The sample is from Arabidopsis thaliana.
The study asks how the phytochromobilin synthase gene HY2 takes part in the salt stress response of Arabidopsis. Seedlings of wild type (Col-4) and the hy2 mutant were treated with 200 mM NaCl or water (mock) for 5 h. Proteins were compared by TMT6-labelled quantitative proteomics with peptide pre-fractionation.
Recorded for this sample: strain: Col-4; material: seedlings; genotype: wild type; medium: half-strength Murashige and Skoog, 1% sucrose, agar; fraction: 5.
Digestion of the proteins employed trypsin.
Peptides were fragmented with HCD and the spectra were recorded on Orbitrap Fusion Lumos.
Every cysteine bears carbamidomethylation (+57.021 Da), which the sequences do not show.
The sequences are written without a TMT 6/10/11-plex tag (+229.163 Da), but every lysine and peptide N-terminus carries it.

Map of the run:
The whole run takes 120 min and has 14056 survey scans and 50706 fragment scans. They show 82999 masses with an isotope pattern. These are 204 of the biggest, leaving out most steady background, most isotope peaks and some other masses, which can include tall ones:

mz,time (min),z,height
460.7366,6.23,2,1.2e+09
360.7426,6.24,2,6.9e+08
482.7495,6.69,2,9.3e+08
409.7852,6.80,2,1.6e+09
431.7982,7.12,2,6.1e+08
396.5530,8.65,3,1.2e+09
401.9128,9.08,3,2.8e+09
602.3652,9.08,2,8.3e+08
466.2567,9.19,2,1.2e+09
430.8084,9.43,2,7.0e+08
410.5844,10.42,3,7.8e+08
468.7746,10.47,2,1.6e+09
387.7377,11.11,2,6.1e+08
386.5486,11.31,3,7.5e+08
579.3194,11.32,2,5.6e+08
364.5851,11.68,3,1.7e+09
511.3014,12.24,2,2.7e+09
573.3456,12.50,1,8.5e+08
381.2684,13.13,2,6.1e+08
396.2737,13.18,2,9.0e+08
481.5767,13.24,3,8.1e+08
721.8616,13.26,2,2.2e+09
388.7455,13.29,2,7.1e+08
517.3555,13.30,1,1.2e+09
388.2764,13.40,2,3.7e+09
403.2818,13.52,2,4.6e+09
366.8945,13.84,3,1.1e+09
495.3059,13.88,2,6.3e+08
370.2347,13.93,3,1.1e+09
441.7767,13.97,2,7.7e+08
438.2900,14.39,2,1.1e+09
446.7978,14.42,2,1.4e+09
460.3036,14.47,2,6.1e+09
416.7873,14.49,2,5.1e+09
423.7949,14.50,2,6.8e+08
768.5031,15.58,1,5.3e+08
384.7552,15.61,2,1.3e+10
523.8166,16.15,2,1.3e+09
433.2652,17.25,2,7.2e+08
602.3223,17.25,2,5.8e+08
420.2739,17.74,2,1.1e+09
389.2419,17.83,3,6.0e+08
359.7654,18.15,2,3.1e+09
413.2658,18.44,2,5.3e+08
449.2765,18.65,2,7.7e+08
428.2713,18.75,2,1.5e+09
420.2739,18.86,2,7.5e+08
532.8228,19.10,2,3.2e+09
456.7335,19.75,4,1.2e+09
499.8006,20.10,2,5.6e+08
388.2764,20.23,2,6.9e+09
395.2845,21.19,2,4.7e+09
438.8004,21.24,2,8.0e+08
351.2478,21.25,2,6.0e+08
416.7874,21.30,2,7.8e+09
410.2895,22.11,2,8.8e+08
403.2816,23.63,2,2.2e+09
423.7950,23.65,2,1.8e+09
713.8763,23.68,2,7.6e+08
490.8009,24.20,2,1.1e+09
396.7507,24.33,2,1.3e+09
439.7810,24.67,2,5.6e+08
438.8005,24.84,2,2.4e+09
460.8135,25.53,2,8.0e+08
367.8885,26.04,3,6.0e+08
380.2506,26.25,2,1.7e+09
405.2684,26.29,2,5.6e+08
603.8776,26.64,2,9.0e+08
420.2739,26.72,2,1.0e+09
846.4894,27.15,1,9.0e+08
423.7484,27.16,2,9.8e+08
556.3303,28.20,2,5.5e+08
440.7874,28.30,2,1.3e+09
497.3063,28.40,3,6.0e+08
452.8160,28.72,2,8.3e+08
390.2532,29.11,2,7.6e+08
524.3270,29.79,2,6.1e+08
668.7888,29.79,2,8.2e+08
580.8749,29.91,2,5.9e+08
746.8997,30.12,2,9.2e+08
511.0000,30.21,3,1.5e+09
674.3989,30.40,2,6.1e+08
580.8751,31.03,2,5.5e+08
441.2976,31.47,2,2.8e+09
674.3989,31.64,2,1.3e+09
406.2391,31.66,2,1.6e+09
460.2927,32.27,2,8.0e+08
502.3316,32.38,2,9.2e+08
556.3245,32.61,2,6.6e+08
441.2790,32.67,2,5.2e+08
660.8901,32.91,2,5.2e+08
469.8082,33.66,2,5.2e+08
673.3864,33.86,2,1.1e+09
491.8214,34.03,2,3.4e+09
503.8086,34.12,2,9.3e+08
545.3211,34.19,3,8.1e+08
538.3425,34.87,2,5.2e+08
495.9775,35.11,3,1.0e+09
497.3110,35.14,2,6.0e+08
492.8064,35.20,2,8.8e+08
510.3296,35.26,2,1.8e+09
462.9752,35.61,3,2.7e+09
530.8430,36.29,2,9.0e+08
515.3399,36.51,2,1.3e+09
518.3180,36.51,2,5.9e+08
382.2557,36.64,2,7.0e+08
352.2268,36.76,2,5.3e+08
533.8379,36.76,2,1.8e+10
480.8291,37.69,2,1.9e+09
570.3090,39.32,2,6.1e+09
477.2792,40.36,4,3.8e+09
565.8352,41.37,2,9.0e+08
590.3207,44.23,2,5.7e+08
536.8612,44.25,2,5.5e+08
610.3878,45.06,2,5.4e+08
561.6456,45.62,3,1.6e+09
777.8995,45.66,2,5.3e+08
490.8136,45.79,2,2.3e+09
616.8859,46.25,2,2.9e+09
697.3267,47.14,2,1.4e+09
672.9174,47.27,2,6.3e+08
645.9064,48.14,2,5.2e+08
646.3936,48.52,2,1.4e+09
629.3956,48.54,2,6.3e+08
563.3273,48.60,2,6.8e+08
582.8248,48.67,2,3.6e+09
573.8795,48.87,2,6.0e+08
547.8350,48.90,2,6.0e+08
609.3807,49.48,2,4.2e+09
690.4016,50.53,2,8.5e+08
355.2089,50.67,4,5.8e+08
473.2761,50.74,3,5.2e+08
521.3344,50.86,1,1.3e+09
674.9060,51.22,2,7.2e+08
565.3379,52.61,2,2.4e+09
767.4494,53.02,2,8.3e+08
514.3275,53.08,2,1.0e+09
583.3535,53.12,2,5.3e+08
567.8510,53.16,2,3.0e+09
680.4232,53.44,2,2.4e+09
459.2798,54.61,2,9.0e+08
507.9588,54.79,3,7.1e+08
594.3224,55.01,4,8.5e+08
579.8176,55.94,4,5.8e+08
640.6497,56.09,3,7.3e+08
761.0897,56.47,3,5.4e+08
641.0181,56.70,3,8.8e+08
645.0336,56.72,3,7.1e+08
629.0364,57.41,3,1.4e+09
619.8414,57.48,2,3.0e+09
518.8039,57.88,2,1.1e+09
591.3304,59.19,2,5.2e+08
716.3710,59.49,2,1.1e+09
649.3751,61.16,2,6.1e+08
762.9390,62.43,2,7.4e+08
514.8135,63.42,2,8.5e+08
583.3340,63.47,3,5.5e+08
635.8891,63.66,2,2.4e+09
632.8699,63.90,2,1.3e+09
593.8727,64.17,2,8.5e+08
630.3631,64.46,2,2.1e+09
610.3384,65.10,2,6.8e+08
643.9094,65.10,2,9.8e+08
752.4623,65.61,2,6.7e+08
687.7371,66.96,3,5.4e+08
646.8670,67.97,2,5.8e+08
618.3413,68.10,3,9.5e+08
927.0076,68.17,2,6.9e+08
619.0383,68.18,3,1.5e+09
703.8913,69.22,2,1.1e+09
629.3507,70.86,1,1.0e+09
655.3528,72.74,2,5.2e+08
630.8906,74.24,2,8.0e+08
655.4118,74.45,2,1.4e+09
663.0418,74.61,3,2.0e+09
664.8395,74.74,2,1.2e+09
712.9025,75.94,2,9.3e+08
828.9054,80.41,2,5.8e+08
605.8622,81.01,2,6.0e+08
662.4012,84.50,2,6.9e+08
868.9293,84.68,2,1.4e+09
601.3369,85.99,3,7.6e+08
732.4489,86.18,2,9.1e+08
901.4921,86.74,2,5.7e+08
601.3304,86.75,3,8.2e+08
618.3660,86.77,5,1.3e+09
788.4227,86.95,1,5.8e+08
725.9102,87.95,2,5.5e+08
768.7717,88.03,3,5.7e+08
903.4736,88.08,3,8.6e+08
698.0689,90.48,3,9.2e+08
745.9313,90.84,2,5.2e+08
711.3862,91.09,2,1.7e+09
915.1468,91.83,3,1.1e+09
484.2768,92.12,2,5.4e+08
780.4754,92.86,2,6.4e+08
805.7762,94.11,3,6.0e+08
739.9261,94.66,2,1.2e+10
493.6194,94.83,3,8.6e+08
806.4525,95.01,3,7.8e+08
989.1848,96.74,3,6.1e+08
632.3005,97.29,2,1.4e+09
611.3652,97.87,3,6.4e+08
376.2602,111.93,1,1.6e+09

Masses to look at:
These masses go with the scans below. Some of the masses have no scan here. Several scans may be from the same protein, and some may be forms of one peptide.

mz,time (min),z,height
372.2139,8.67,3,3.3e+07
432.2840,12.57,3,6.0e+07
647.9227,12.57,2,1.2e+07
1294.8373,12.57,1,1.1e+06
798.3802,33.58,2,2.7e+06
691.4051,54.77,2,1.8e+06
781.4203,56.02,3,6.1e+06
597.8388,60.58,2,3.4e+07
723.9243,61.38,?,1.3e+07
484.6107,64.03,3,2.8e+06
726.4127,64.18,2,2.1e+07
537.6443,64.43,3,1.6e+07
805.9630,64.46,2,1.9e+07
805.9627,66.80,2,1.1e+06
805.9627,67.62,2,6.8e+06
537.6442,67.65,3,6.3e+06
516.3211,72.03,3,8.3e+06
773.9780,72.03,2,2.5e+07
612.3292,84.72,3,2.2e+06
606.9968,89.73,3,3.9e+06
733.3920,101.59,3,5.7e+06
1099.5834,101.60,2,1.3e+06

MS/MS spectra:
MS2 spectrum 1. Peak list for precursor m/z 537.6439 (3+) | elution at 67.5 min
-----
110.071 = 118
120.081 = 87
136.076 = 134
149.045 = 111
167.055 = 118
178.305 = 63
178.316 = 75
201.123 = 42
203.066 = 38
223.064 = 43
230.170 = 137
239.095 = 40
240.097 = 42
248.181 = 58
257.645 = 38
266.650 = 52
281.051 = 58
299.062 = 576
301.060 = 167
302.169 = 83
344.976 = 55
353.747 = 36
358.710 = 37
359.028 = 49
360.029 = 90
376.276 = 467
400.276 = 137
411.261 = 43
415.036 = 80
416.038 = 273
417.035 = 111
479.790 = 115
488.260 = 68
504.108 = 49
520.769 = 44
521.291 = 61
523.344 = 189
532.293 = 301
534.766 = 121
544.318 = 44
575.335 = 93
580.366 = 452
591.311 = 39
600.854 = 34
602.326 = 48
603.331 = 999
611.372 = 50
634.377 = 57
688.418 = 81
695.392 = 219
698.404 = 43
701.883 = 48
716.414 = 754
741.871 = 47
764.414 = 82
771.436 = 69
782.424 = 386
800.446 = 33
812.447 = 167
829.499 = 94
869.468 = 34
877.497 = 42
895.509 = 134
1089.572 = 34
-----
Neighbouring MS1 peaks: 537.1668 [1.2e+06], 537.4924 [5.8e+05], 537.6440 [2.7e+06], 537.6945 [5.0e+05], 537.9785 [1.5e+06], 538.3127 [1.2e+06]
Assigned peaks: y1 +K at 376.276; y2 +F at 523.344; y3 +G at 580.366; y4 +N(deam) at 695.392; y5 +S at 782.424; y6 +L at 895.509; b3 +SSQ at 532.293; b4 +A at 603.331; b5 +L at 716.414; b6 +L at 829.499; y5-H2O at 764.414; y6-H2O at 877.497; b5-H2O at 698.404; a4 at 575.335; a5 at 688.418; internal LS at 201.123; internal SN(deam) at 203.066; Imm-F at 120.081; intact tag at 230.170
Shortlist:
- SSQALLSN(deam)GFK [0.99]
Protein: Phospholipase/carboxylesterase/thioesterase domain-containing protein (AN1_LOCUS22807, A0A654G2P9)

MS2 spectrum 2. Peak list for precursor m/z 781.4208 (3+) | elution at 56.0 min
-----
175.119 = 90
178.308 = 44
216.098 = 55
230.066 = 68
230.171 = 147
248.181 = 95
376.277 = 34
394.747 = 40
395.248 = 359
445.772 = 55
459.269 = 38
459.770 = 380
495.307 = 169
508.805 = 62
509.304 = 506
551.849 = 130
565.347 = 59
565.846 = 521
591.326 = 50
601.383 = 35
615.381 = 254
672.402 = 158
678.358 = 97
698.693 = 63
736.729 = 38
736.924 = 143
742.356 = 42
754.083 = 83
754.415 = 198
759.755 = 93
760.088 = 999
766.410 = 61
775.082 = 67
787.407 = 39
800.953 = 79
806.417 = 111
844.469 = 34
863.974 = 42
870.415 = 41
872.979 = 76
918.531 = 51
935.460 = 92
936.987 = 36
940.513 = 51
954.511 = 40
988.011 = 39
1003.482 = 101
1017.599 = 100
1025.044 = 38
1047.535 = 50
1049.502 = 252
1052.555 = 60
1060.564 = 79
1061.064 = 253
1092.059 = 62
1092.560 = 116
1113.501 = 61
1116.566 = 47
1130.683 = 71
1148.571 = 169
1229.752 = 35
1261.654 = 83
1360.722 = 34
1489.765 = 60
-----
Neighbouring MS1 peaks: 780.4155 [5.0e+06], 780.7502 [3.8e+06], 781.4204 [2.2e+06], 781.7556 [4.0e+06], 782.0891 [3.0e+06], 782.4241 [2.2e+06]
Assigned peaks: y1 +R at 175.119; y6 at 742.356; y7 +Q at 870.415; y9 +NE at 1113.501; b3++ +SKD at 395.248; b4 +E at 918.531; b4++ at 459.770; b5 +V at 1017.599; b5++ at 509.304; b6 +I at 1130.683; b6++ at 565.846; b7 +V at 1229.752; b7++ at 615.381; b8++ +N at 672.402; b9++ +E at 736.924; b10++ +Q at 800.953; b11++ +S at 844.469; b12++ +G at 872.979; b13++ +Y at 954.511; y5-CH4SO at 591.326; y6-CH4SO at 678.358; y7-CH4SO at 806.417; y8-CH4SO at 935.460; y9-CH4SO at 1049.502; y10-CH4SO at 1148.571; y11-CH4SO at 1261.654; y12-CH4SO at 1360.722; y13-CH4SO at 1489.765; b12-H2O++ at 863.974; precursor-CH4SO+++ at 760.088; internal QS at 216.098; intact tag at 230.171
Shortlist:
- SKDEVIVNEQSGYLM(ox)R [0.99]
Protein: Glutathione synthetase, chloroplastic (GSH2, P46416)

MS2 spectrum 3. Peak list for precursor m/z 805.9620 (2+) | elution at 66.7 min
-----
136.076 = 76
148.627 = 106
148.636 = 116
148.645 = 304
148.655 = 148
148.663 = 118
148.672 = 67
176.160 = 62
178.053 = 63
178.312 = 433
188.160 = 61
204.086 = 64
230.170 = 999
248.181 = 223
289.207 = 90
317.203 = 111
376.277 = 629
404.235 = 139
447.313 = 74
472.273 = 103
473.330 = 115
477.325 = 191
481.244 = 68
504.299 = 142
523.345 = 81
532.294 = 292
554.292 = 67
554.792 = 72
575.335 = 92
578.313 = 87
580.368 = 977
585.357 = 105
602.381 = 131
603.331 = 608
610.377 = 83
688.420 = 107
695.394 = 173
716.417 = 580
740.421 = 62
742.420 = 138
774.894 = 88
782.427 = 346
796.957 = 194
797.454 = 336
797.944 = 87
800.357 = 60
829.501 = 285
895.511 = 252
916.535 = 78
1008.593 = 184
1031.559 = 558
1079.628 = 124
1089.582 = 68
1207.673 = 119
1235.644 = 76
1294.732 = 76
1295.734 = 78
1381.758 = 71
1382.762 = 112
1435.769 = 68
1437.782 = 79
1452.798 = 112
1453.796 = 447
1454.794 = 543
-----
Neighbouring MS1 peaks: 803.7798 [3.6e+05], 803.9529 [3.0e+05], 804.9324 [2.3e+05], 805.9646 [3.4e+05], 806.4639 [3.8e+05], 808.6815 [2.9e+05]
Same neutral mass as scan 1, at another charge. The peaks in common include scan 1's b5, b6, y1, y2, y3, y4, y5 and y6.
Assigned peaks: y1 +K at 376.277; y2 +F at 523.345; y3 +G at 580.368; y4 +N(deam) at 695.394; y5 +S at 782.427; y6 +L at 895.511; y7 +L at 1008.593; y8 +A at 1079.628; y10 +SQ at 1294.732; b1 +S at 317.203; b2 +S at 404.235; b3 +Q at 532.294; b4 +A at 603.331; b5 +L at 716.417; b6 +L at 829.501; b7 +S at 916.535; b8 +N(deam) at 1031.559; b10 +GF at 1235.644; a1 at 289.207; a3 at 504.299; a4 at 575.335; a5 at 688.420; precursor-H2O++ at 796.957; precursor-NH3++ at 797.454; intact tag at 230.170; y10 13C at 1295.734
Shortlist:
- SSQALLSN(deam)GFK [0.99]
Protein: Phospholipase/carboxylesterase/thioesterase domain-containing protein (AN1_LOCUS22807, A0A654G2P9)

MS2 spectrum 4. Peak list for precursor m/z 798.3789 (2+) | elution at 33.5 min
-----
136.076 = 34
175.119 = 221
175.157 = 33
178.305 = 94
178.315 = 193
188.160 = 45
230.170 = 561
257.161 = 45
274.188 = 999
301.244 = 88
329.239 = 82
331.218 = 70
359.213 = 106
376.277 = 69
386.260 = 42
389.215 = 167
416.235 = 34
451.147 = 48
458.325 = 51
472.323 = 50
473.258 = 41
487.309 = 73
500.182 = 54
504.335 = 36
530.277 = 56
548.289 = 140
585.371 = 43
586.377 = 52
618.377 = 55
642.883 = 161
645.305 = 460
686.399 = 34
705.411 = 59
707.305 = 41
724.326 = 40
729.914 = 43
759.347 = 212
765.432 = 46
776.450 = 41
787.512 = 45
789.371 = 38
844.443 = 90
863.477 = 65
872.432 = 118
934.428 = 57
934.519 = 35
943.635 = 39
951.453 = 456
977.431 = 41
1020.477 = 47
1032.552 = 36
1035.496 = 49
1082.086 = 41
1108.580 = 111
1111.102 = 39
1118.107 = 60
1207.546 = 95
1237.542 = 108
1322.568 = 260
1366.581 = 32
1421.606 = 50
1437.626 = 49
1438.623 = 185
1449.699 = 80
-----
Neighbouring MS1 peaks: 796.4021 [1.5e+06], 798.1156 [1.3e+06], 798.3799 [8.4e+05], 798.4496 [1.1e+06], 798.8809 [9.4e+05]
Assigned peaks: y1 +R at 175.119; y2 +V at 274.188; y3 +D at 389.215; y6 +YGD at 724.326; y8 +NI at 951.453; y12 at 1237.542; b1 +E at 359.213; b2 +G at 416.235; b3 +G at 473.258; b4 +G at 530.277; b5 +N(deam) at 645.305; b6 +N at 759.347; b7 +I at 872.432; b8 +Y at 1035.496; b10 +GD at 1207.546; b11 +D at 1322.568; y2-NH3 at 257.161; y6-NH3 at 707.305; y8-NH3 at 934.428; a1 at 331.218; a7 at 844.443; precursor-H2O++ at 789.371; internal YGDD at 451.147; Imm-Y at 136.076; intact tag at 230.170
Shortlist:
- EGGGN(deam)NIYGDDVR [0.99]
Protein: Glutathione synthetase, chloroplastic (GSH2, P46416)

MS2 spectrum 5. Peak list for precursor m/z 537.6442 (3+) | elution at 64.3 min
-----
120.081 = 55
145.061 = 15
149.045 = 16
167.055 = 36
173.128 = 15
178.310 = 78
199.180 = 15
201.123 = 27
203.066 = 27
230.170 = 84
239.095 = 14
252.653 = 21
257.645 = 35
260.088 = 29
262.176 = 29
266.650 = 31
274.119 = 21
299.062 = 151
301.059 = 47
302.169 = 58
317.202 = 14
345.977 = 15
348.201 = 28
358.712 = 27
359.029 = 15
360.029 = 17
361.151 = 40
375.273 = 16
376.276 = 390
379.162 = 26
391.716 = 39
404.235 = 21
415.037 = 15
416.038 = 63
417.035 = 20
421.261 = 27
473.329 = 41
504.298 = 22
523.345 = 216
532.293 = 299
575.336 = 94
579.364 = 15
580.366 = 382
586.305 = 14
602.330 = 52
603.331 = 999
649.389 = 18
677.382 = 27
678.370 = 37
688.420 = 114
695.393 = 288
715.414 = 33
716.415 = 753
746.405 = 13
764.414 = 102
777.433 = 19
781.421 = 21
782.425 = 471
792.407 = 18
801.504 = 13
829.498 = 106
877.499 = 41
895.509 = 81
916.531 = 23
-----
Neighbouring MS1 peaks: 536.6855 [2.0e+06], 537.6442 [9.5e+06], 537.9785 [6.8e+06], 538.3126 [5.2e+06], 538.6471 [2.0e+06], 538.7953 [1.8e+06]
The same precursor as scan 1, but 3 min earlier. The peaks in common include that scan's b5, b6, y1, y2, y3, y4, y5 and y6.
Assigned peaks: y1 +K at 376.276; y2 +F at 523.345; y2++ at 262.176; y3 +G at 580.366; y4 +N(deam) at 695.393; y4++ at 348.201; y5 +S at 782.425; y5++ at 391.716; y6 +L at 895.509; b1 +S at 317.202; b2 +S at 404.235; b3 +Q at 532.293; b4 +A at 603.331; b5 +L at 716.415; b6 +L at 829.498; b7 +S at 916.531; y4-H2O at 677.382; y4-NH3 at 678.370; y5-H2O at 764.414; y6-H2O at 877.499; b4-NH3 at 586.305; a3 at 504.298; a4 at 575.336; a5 at 688.420; a6 at 801.504; internal LS-CO at 173.128; internal LS at 201.123; internal SN(deam) at 203.066; internal SN(deam)G at 260.088; Imm-F at 120.081; intact tag at 230.170
Shortlist:
- SSQALLSN(deam)GFK [0.99]
Protein: Phospholipase/carboxylesterase/thioesterase domain-containing protein (AN1_LOCUS22807, A0A654G2P9)

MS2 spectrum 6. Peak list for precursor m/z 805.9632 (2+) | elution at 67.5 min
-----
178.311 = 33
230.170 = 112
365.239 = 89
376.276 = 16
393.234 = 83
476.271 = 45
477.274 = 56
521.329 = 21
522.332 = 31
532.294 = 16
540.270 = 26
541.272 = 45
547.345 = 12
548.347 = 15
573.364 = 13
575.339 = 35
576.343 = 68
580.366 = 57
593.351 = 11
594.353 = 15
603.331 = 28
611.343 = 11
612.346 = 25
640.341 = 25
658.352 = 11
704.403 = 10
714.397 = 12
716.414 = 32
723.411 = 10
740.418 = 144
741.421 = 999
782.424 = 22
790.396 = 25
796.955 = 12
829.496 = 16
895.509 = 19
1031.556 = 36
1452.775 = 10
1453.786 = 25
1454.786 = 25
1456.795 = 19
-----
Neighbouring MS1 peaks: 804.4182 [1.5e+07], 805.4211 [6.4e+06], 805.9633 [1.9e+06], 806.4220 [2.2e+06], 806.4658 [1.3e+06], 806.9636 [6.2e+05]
Same neutral mass as scan 5, at another charge, but 3 min later. Recurring here: scan 5's b3, b4, b5, b6, y1, y3, y5 and y6.
Assigned peaks: y1 +K at 376.276; y3 +GF at 580.366; y5 +SN(deam) at 782.424; y6 +L at 895.509; b3 +SSQ at 532.294; b4 +A at 603.331; b5 +L at 716.414; b6 +L at 829.496; b8 +SN(deam) at 1031.556; a4 at 575.339; precursor-H2O++ at 796.955; intact tag at 230.170
Shortlist:
- SSQALLSN(deam)GFK [0.85]
Protein: Phospholipase/carboxylesterase/thioesterase domain-containing protein (AN1_LOCUS22807, A0A654G2P9)

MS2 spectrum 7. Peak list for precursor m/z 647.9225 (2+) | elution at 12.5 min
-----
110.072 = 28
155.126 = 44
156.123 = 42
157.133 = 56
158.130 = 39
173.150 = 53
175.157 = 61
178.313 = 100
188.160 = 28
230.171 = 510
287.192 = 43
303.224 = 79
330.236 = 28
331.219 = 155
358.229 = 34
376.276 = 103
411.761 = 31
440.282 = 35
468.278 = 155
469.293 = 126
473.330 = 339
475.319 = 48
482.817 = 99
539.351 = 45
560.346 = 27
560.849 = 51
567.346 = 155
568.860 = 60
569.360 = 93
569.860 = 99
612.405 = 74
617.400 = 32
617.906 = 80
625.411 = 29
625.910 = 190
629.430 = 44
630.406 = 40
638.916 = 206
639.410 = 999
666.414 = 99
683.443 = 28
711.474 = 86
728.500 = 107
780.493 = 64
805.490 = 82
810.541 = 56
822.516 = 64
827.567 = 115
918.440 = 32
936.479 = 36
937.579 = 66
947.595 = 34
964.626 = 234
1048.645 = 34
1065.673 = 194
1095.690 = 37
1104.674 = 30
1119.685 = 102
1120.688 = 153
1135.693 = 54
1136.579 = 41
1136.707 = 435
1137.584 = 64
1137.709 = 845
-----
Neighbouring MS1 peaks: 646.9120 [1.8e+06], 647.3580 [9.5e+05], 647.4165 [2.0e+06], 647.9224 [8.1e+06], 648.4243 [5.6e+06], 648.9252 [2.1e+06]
Assigned peaks: y1 +K at 376.276; y2 +P at 473.330; y3 +R at 629.430; y4 +V at 728.500; y5 +V at 827.567; y6 +H at 964.626; y6++ at 482.817; b1 +T at 331.219; b2 +H at 468.278; b3 +V at 567.346; b4 +V at 666.414; b5 +R at 822.516; b5++ at 411.761; y3-NH3 at 612.405; y4-NH3 at 711.474; y5-NH3 at 810.541; y6-NH3 at 947.595; b5-NH3 at 805.490; a1 at 303.224; a2 at 440.282; a3 at 539.351; precursor-H2O++ at 638.916; precursor-NH3++ at 639.410; Imm-H at 110.072; intact tag at 230.171
Shortlist:
- THVVRPK [0.99]
Protein: Phospholipase/carboxylesterase/thioesterase domain-containing protein (AN1_LOCUS22807, A0A654G2P9)

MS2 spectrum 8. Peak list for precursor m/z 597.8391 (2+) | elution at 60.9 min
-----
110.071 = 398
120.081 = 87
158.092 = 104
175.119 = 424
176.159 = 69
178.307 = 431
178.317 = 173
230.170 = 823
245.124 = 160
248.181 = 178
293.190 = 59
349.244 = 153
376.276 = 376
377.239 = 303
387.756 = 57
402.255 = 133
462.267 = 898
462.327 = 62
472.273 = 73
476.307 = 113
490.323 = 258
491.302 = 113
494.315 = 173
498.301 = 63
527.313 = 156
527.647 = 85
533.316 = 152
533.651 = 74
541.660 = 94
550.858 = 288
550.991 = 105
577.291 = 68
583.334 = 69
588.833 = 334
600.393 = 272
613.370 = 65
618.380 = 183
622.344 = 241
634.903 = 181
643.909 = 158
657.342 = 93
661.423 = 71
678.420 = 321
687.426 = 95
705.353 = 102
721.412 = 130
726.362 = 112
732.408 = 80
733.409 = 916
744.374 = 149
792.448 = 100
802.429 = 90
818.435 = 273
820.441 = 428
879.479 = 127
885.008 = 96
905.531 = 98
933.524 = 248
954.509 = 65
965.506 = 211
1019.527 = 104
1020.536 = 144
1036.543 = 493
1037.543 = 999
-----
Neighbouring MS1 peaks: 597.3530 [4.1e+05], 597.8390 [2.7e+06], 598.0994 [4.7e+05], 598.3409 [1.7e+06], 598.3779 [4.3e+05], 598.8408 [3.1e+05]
Assigned peaks: y1 +R at 175.119; y4 +SLS at 462.267; y5 +D at 577.291; y6 +Q at 705.353; y7 +L at 818.435; b1 +F at 377.239; b2 +L at 490.323; b3 +Q at 618.380; b4 +D at 733.409; b5 +S at 820.441; b6 +L at 933.524; y1-NH3 at 158.092; y2-NH3 at 245.124; b5-H2O at 802.429; a1 at 349.244; a2 at 462.327; a5 at 792.448; a6 at 905.531; precursor-H2O++ at 588.833; Imm-F at 120.081; intact tag at 230.170
Shortlist:
- FLQDSLSR [0.99]
Protein: Glutathione synthetase, chloroplastic (GSH2, P46416)

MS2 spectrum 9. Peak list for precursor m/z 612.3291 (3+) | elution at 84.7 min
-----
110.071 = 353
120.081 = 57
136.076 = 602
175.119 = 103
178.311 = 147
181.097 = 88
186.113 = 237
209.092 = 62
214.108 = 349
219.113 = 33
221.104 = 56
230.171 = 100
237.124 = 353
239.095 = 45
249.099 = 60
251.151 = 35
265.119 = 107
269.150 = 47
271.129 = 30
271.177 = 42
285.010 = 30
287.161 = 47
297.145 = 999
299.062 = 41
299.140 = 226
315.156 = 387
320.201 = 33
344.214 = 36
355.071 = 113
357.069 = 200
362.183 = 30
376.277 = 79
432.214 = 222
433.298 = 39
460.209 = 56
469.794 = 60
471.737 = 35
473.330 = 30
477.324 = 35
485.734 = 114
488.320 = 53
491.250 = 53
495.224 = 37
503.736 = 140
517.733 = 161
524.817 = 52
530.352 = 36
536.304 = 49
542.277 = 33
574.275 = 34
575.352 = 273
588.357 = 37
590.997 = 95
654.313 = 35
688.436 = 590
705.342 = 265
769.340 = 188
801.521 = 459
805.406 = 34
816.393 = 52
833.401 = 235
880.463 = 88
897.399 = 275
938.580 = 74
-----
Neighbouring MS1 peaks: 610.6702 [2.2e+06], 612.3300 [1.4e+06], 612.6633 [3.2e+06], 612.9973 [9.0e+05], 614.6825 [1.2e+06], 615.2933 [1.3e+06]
Assigned peaks: y1 +R at 175.119; y4 +SIL at 488.320; y5 +S at 575.352; y6 +L at 688.436; y7 +L at 801.521; y8 +H at 938.580; y8++ at 469.794; b1 +N at 344.214; b2 +M(ox) at 491.250; b3 +Y at 654.313; b4 +D at 769.340; b5 +Q at 897.399; b6++ +H at 517.733; b7++ +L at 574.275; y2-NH3 at 271.177; y9-H2O++ at 524.817; b4-CH4SO at 705.342; b5-CH4SO at 833.401; precursor-CH4SO+++ at 590.997; Imm-H at 110.071; Imm-Y at 136.076; intact tag at 230.171
Shortlist:
- NM(ox)YDQHLLSSILR [0.99]
Protein: Glutathione synthetase, chloroplastic (GSH2, P46416)

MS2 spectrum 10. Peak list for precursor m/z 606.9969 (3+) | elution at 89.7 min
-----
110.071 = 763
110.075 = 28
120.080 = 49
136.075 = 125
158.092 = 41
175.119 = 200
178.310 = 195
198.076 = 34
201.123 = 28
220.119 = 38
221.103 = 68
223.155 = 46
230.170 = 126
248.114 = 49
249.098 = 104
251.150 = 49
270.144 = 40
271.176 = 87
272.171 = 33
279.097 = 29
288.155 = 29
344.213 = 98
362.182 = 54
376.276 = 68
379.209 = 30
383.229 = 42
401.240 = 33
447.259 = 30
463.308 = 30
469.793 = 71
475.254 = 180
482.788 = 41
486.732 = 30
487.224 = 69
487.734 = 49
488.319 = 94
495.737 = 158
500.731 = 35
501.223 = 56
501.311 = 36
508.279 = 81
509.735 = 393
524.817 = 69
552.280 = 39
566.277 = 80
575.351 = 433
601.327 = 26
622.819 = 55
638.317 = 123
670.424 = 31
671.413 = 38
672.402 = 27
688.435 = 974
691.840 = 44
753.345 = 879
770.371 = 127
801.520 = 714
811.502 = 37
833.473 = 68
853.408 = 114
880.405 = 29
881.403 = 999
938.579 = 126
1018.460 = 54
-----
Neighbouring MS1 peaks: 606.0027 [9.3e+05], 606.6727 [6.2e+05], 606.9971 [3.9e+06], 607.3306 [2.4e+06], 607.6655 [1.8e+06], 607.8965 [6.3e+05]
Compared with scan 9, this peptide measures about 16.00 Da lighter. The peaks in common include scan 9's b1, y1, y4, y5, y6, y7, y8 and y8++. Moved by the same mass, divided by the ion's charge: scan 9's b2 to 475.254, b3 to 638.317, b4 to 753.345, b5 to 881.403, b6++ to 509.735.
Assigned peaks: y1 +R at 175.119; y4 +SIL at 488.319; y5 +S at 575.351; y6 +L at 688.435; y7 +L at 801.520; y8 +H at 938.579; y8++ at 469.793; b1 +N at 344.213; b2 +M at 475.254; b3 +Y at 638.317; b4 +D at 753.345; b5 +Q at 881.403; b6 +H at 1018.460; b6++ at 509.735; b7++ +L at 566.277; b8++ +L at 622.819; y1-NH3 at 158.092; y2-NH3 at 271.176; y6-H2O at 670.424; y6-NH3 at 671.413; y9-H2O++ at 524.817; b6-H2O++ at 500.731; b6-NH3++ at 501.223; a2 at 447.259; a5 at 853.408; precursor-NH3+++ at 601.327; internal LS at 201.123; internal HL-CO at 223.155; internal HL at 251.150; internal LSS-H2O at 270.144; internal YD at 279.097; internal LSS at 288.155; internal QHL at 379.209; internal LLSS at 401.240; Imm-H at 110.071; Imm-Y at 136.075; intact tag at 230.170
Shortlist:
- NMYDQHLLSSILR [0.99]
Protein: Glutathione synthetase, chloroplastic (GSH2, P46416)

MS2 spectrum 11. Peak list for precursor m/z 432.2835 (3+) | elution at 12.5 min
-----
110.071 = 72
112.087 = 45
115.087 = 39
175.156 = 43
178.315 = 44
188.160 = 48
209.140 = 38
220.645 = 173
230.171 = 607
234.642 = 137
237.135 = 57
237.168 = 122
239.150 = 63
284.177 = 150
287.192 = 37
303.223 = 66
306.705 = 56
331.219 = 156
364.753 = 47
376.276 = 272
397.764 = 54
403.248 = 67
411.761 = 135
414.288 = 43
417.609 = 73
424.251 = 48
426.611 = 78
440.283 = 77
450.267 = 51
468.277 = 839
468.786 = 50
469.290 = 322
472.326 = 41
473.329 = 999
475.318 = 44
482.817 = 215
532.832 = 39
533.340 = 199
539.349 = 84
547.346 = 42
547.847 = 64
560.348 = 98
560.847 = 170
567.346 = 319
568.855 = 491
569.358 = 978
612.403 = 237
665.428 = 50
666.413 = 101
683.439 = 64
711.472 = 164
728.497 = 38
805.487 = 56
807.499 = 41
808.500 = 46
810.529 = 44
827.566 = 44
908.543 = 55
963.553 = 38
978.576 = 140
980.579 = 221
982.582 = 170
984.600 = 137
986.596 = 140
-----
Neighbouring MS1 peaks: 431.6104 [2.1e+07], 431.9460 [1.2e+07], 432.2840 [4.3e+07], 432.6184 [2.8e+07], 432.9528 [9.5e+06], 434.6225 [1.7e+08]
The same neutral mass as scan 7, at another charge and at about the same time. Shared peaks include scan 7's b3, b4, b5++, y1, y2, y4, y5 and y6++.
Assigned peaks: y1 +K at 376.276; y2 +P at 473.329; y2++ at 237.168; y4 +VR at 728.497; y4++ at 364.753; y5 +V at 827.566; y5++ at 414.288; y6++ +H at 482.817; b1 +T at 331.219; b2 +H at 468.277; b2++ at 234.642; b3 +V at 567.346; b3++ at 284.177; b4 +V at 666.413; b5++ +R at 411.761; y3-NH3 at 612.403; y3-NH3++ at 306.705; y4-NH3 at 711.472; b2-H2O at 450.267; b5-NH3 at 805.487; b5-NH3++ at 403.248; a1 at 303.223; a2 at 440.283; a3 at 539.349; precursor-NH3+++ at 426.611; internal HV-CO at 209.140; internal HV at 237.135; Imm-H at 110.071; Imm-R-NH3 at 112.087; intact tag at 230.171
Shortlist:
- THVVRPK [0.99]
Protein: Phospholipase/carboxylesterase/thioesterase domain-containing protein (AN1_LOCUS22807, A0A654G2P9)

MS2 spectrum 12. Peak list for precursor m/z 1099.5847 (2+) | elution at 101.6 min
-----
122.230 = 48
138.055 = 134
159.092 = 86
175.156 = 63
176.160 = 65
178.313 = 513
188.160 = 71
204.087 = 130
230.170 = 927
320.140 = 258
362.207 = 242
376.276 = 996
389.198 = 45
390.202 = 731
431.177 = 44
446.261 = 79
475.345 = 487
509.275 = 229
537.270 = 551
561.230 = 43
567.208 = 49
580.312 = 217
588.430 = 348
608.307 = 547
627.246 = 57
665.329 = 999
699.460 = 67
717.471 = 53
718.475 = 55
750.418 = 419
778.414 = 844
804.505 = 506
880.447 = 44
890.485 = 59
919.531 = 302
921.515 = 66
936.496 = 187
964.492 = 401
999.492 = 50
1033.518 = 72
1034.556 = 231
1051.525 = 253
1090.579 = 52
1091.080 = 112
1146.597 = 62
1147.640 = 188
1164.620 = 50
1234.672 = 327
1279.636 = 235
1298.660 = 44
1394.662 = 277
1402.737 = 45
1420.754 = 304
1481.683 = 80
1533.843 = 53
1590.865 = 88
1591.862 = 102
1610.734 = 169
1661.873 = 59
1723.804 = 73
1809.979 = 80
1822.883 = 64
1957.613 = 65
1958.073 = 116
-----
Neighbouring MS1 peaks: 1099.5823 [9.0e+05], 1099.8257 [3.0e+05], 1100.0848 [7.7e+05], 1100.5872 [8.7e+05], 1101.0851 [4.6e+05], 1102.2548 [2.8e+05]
Assigned peaks: y1 +K at 376.276; y2 +V at 475.345; y3 +I at 588.430; y4 +E at 717.471; y5 +S at 804.505; y6 +D at 919.531; y7 +D at 1034.556; y8 +L at 1147.640; y9 +S at 1234.672; y10 +W at 1420.754; y11 +L at 1533.843; y12 +G at 1590.865; b1 +C at 390.202; b2 +F at 537.270; b3 +A at 608.307; b4 +G at 665.329; b5 +L at 778.414; b6 +W at 964.492; b7 +S at 1051.525; b9 +LD at 1279.636; b10 +D at 1394.662; b11 +S at 1481.683; b12 +E at 1610.734; b14 +IV at 1822.883; y4-H2O at 699.460; y10-H2O at 1402.737; b7-H2O at 1033.518; b8-H2O at 1146.597; a1 at 362.207; a2 at 509.275; a3 at 580.312; a5 at 750.418; a6 at 936.496; precursor-H2O++ at 1090.579; precursor-NH3++ at 1091.080; internal SLDD at 431.177; Imm-W at 159.092; intact tag at 230.170; y12 13C at 1591.862
Shortlist:
- CFAGLWSLDDSEIVK [0.99]
Protein: Glutathione synthetase, chloroplastic (GSH2, P46416)

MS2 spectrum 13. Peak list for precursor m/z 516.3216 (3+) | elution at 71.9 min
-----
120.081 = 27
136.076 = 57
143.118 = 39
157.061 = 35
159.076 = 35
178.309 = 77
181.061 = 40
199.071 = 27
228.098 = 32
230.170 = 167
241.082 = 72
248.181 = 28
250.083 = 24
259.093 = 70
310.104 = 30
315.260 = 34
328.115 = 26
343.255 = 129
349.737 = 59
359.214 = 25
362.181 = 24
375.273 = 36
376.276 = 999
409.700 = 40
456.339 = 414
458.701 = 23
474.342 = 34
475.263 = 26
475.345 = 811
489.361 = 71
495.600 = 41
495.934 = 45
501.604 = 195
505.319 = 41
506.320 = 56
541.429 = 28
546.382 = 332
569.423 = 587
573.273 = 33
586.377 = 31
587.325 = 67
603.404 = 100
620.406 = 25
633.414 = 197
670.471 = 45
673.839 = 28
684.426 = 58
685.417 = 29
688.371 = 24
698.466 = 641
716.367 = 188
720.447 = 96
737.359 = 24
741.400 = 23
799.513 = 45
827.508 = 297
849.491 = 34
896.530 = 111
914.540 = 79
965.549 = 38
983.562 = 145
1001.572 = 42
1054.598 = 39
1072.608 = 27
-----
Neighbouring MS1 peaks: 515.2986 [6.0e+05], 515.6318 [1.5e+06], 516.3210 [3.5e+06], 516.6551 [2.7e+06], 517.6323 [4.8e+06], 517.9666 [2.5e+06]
Assigned peaks: y1 +K at 376.276; y2 +V at 475.345; y3 +A at 546.382; y4 +S at 633.414; y5 +S at 720.447; y6 +E at 849.491; b1 +L at 343.255; b2 +L at 456.339; b3 +I at 569.423; b4 +E at 698.466; b5 +E at 827.508; b6 +S at 914.540; b7 +S at 1001.572; b8 +A at 1072.608; b6-H2O at 896.530; b7-H2O at 983.562; b8-H2O at 1054.598; a1 at 315.260; a3 at 541.429; a4 at 670.471; a5 at 799.513; internal SA at 159.076; internal EE-H2O at 241.082; internal EE at 259.093; intact tag at 230.170
Shortlist:
- LLIEESSAVK [0.99]
Protein: Glutathione synthetase, chloroplastic (GSH2, P46416)

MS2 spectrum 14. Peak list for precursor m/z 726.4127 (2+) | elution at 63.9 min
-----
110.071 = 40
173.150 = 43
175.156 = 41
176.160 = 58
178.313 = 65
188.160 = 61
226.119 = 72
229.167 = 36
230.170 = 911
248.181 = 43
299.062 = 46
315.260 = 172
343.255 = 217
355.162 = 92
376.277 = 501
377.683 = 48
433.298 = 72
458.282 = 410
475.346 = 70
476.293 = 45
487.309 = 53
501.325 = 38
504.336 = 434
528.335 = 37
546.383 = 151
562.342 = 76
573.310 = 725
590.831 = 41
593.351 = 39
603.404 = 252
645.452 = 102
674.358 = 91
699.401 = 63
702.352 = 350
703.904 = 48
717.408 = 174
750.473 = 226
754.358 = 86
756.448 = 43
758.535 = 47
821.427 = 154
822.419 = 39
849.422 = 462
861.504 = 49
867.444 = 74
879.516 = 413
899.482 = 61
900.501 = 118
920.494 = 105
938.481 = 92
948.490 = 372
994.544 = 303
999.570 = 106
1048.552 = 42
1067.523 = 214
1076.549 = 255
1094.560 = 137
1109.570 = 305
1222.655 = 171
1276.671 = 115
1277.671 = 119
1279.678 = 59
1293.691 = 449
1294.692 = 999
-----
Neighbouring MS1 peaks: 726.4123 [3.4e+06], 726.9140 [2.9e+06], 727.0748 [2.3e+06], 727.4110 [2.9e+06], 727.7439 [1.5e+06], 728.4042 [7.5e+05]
Assigned peaks: y1 +K at 376.277; y2 +Q at 504.336; y3 +V at 603.404; y4 +F at 750.473; y5 +E at 879.516; y6 +D at 994.544; y7 +D at 1109.570; b1 +L at 343.255; b2 +D at 458.282; b3 +D at 573.310; b4 +E at 702.352; b5 +F at 849.422; b6 +V at 948.490; b7 +Q at 1076.549; y2-NH3 at 487.309; y5-H2O at 861.504; a1 at 315.260; a4 at 674.358; a5 at 821.427; a6 at 920.494; a7 at 1048.552; precursor-H2O++ at 717.408; intact tag at 230.170
Shortlist:
- LDDEFVQK [0.99]
Protein: Glutathione synthetase, chloroplastic (GSH2, P46416)
Apparently also in the isolation window: QVALDSGVPAIAEHEGK (3+, m/z 727.08): y2 at 433.298; b3 at 528.335; y3 at 562.342; y4 at 699.401; b5 at 756.448; y6 at 899.482; b7 at 900.501; b8 at 999.570

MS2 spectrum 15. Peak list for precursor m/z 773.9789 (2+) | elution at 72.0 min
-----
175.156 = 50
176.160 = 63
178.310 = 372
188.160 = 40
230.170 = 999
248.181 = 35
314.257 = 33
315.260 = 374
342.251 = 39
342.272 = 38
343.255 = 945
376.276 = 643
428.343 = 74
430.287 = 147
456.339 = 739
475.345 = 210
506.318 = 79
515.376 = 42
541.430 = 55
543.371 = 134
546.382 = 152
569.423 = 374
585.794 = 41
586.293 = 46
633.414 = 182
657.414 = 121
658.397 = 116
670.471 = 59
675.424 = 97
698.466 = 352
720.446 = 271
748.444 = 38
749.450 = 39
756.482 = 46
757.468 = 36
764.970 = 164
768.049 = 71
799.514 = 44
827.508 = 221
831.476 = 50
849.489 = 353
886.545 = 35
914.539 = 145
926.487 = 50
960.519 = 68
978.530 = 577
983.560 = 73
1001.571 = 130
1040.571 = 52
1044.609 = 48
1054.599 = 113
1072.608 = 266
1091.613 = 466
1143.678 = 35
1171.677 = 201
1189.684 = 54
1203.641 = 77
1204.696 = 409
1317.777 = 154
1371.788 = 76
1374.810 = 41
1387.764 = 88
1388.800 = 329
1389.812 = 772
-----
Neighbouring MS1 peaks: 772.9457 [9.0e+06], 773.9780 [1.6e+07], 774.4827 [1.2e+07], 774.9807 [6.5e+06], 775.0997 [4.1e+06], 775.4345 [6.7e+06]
The same neutral mass as scan 13, at another charge and at about the same time. The peaks in common include scan 13's b7, b8, y1, y2, y3, y4, y5 and y6.
Assigned peaks: y1 +K at 376.276; y2 +V at 475.345; y3 +A at 546.382; y4 +S at 633.414; y5 +S at 720.446; y6 +E at 849.489; y7 +E at 978.530; y8 +I at 1091.613; y9 +L at 1204.696; b1 +L at 343.255; b2 +L at 456.339; b3 +I at 569.423; b4 +E at 698.466; b5 +E at 827.508; b6 +S at 914.539; b7 +S at 1001.571; b8 +A at 1072.608; b9 +V at 1171.677; y6-H2O at 831.476; y7-H2O at 960.519; b7-H2O at 983.560; b8-H2O at 1054.599; a1 at 315.260; a2 at 428.343; a3 at 541.430; a4 at 670.471; a5 at 799.514; a6 at 886.545; a8 at 1044.609; a9 at 1143.678; precursor-H2O++ at 764.970; intact tag at 230.170
Shortlist:
- LLIEESSAVK [0.99]
Protein: Glutathione synthetase, chloroplastic (GSH2, P46416)

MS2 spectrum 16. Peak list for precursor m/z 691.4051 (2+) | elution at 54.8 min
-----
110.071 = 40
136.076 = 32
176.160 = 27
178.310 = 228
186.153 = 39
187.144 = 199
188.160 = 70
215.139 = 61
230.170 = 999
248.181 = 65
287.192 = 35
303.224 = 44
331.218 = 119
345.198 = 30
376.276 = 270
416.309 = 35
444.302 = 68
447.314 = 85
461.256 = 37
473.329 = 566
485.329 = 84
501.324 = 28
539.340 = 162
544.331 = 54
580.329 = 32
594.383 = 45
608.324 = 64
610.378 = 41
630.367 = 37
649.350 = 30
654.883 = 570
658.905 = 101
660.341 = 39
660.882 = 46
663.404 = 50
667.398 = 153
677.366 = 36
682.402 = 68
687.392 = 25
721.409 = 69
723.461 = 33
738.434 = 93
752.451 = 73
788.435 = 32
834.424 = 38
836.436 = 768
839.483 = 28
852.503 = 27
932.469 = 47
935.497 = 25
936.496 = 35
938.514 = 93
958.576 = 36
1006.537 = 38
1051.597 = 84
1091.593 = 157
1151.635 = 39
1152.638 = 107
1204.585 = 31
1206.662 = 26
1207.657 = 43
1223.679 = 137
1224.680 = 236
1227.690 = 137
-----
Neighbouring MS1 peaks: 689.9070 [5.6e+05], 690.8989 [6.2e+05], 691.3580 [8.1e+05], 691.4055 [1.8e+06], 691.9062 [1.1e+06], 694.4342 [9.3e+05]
Assigned peaks: y1 +K at 376.276; y2 +A at 447.314; y3 +F at 594.383; y5 +GT at 752.451; y7 +GE at 938.514; y8 +I at 1051.597; b1 +T at 331.218; b2 +I at 444.302; b3 +G at 501.324; b4 +E at 630.367; b5 +G at 687.392; b6 +T at 788.435; b7 +F at 935.497; b8 +A at 1006.537; a1 at 303.224; a2 at 416.309; a3 at 473.329; precursor-H2O++ at 682.402; intact tag at 230.170
Shortlist:
- TIGEGTFAK [0.45]
- TLGEGTFAK [0.45]
Protein: CBL-interacting serine/threonine-protein kinase 3 (CIPK3, Q2V452) (or a close relative)

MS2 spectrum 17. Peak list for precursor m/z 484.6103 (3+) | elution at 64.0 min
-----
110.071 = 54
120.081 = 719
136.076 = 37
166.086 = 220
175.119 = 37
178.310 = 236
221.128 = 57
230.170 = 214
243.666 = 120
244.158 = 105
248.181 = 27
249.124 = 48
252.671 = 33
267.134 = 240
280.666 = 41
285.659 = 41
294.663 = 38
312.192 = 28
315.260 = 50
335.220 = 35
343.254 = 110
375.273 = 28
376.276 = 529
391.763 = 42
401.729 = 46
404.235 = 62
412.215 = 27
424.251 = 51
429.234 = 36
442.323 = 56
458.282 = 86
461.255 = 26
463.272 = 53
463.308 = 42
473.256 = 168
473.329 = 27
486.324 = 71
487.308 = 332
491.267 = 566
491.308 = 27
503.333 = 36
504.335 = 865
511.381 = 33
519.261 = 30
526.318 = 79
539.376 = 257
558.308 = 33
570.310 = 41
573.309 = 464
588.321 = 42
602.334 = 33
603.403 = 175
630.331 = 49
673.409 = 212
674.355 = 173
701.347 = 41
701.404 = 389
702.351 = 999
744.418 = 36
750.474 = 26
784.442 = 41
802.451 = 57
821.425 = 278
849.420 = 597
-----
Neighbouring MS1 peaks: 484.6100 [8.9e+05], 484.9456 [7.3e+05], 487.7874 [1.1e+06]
The same neutral mass as scan 14, in a different charge state and at about the same time. The peaks in common include that scan's b2, b3, b4, b5, y1, y2, y3 and y4.
Assigned peaks: y1 +K at 376.276; y2 +Q at 504.335; y2++ at 252.671; y3 +V at 603.403; y4 +F at 750.474; b1 +L at 343.254; b2 +D at 458.282; b3 +D at 573.309; b4 +E at 702.351; b5 +F at 849.420; y2-H2O at 486.324; y2-NH3 at 487.308; y2-NH3++ at 244.158; a1 at 315.260; a4 at 674.355; a5 at 821.425; Imm-F at 120.081; intact tag at 230.170
Shortlist:
- LDDEFVQK [0.99]
Protein: Glutathione synthetase, chloroplastic (GSH2, P46416)

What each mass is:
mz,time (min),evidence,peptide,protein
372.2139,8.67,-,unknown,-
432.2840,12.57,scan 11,THVVRPK,Phospholipase/carboxylesterase/thioesterase domain-containing protein (A0A654G2P9)
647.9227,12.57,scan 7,THVVRPK,Phospholipase/carboxylesterase/thioesterase domain-containing protein (A0A654G2P9)
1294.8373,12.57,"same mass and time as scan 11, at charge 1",THVVRPK,Phospholipase/carboxylesterase/thioesterase domain-containing protein (A0A654G2P9)
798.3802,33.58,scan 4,EGGGN(deam)NIYGDDVR,GSH2
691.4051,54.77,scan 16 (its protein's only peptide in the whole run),TIGEGTFAK (I or L uncertain),CIPK3 (or a close relative) (rests on one peptide)
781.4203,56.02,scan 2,SKDEVIVNEQSGYLM(ox)R,GSH2
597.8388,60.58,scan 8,FLQDSLSR,GSH2
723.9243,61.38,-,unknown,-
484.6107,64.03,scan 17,LDDEFVQK,GSH2
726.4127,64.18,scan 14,LDDEFVQK,GSH2
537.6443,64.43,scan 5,SSQALLSN(deam)GFK,Phospholipase/carboxylesterase/thioesterase domain-containing protein (A0A654G2P9)
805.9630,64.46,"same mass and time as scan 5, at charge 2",SSQALLSN(deam)GFK,Phospholipase/carboxylesterase/thioesterase domain-containing protein (A0A654G2P9)
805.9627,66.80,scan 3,SSQALLSN(deam)GFK,Phospholipase/carboxylesterase/thioesterase domain-containing protein (A0A654G2P9)
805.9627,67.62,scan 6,SSQALLSN(deam)GFK,Phospholipase/carboxylesterase/thioesterase domain-containing protein (A0A654G2P9)
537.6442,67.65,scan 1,SSQALLSN(deam)GFK,Phospholipase/carboxylesterase/thioesterase domain-containing protein (A0A654G2P9)
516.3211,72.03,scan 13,LLIEESSAVK,GSH2
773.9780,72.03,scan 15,LLIEESSAVK,GSH2
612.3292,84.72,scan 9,NM(ox)YDQHLLSSILR,GSH2
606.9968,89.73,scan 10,NMYDQHLLSSILR,GSH2
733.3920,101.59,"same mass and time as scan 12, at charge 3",CFAGLWSLDDSEIVK,GSH2
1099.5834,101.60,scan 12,CFAGLWSLDDSEIVK,GSH2

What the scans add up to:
- Scans 1, 3, 5, 6, 7 and 11: 2 peptides of Phospholipase/carboxylesterase/thioesterase domain-containing protein (AN1_LOCUS22807, A0A654G2P9). These scans cover residues 23-29 and 208-218 of its 262 residues.
- Scans 2, 4, 8, 9, 10, 12, 13, 14, 15 and 17: 7 peptides of Glutathione synthetase, chloroplastic (GSH2, P46416). These scans cover residues 74-81, 153-160, 283-295, 353-362, 402-416, 432-444 and 500-515 of its 539 residues.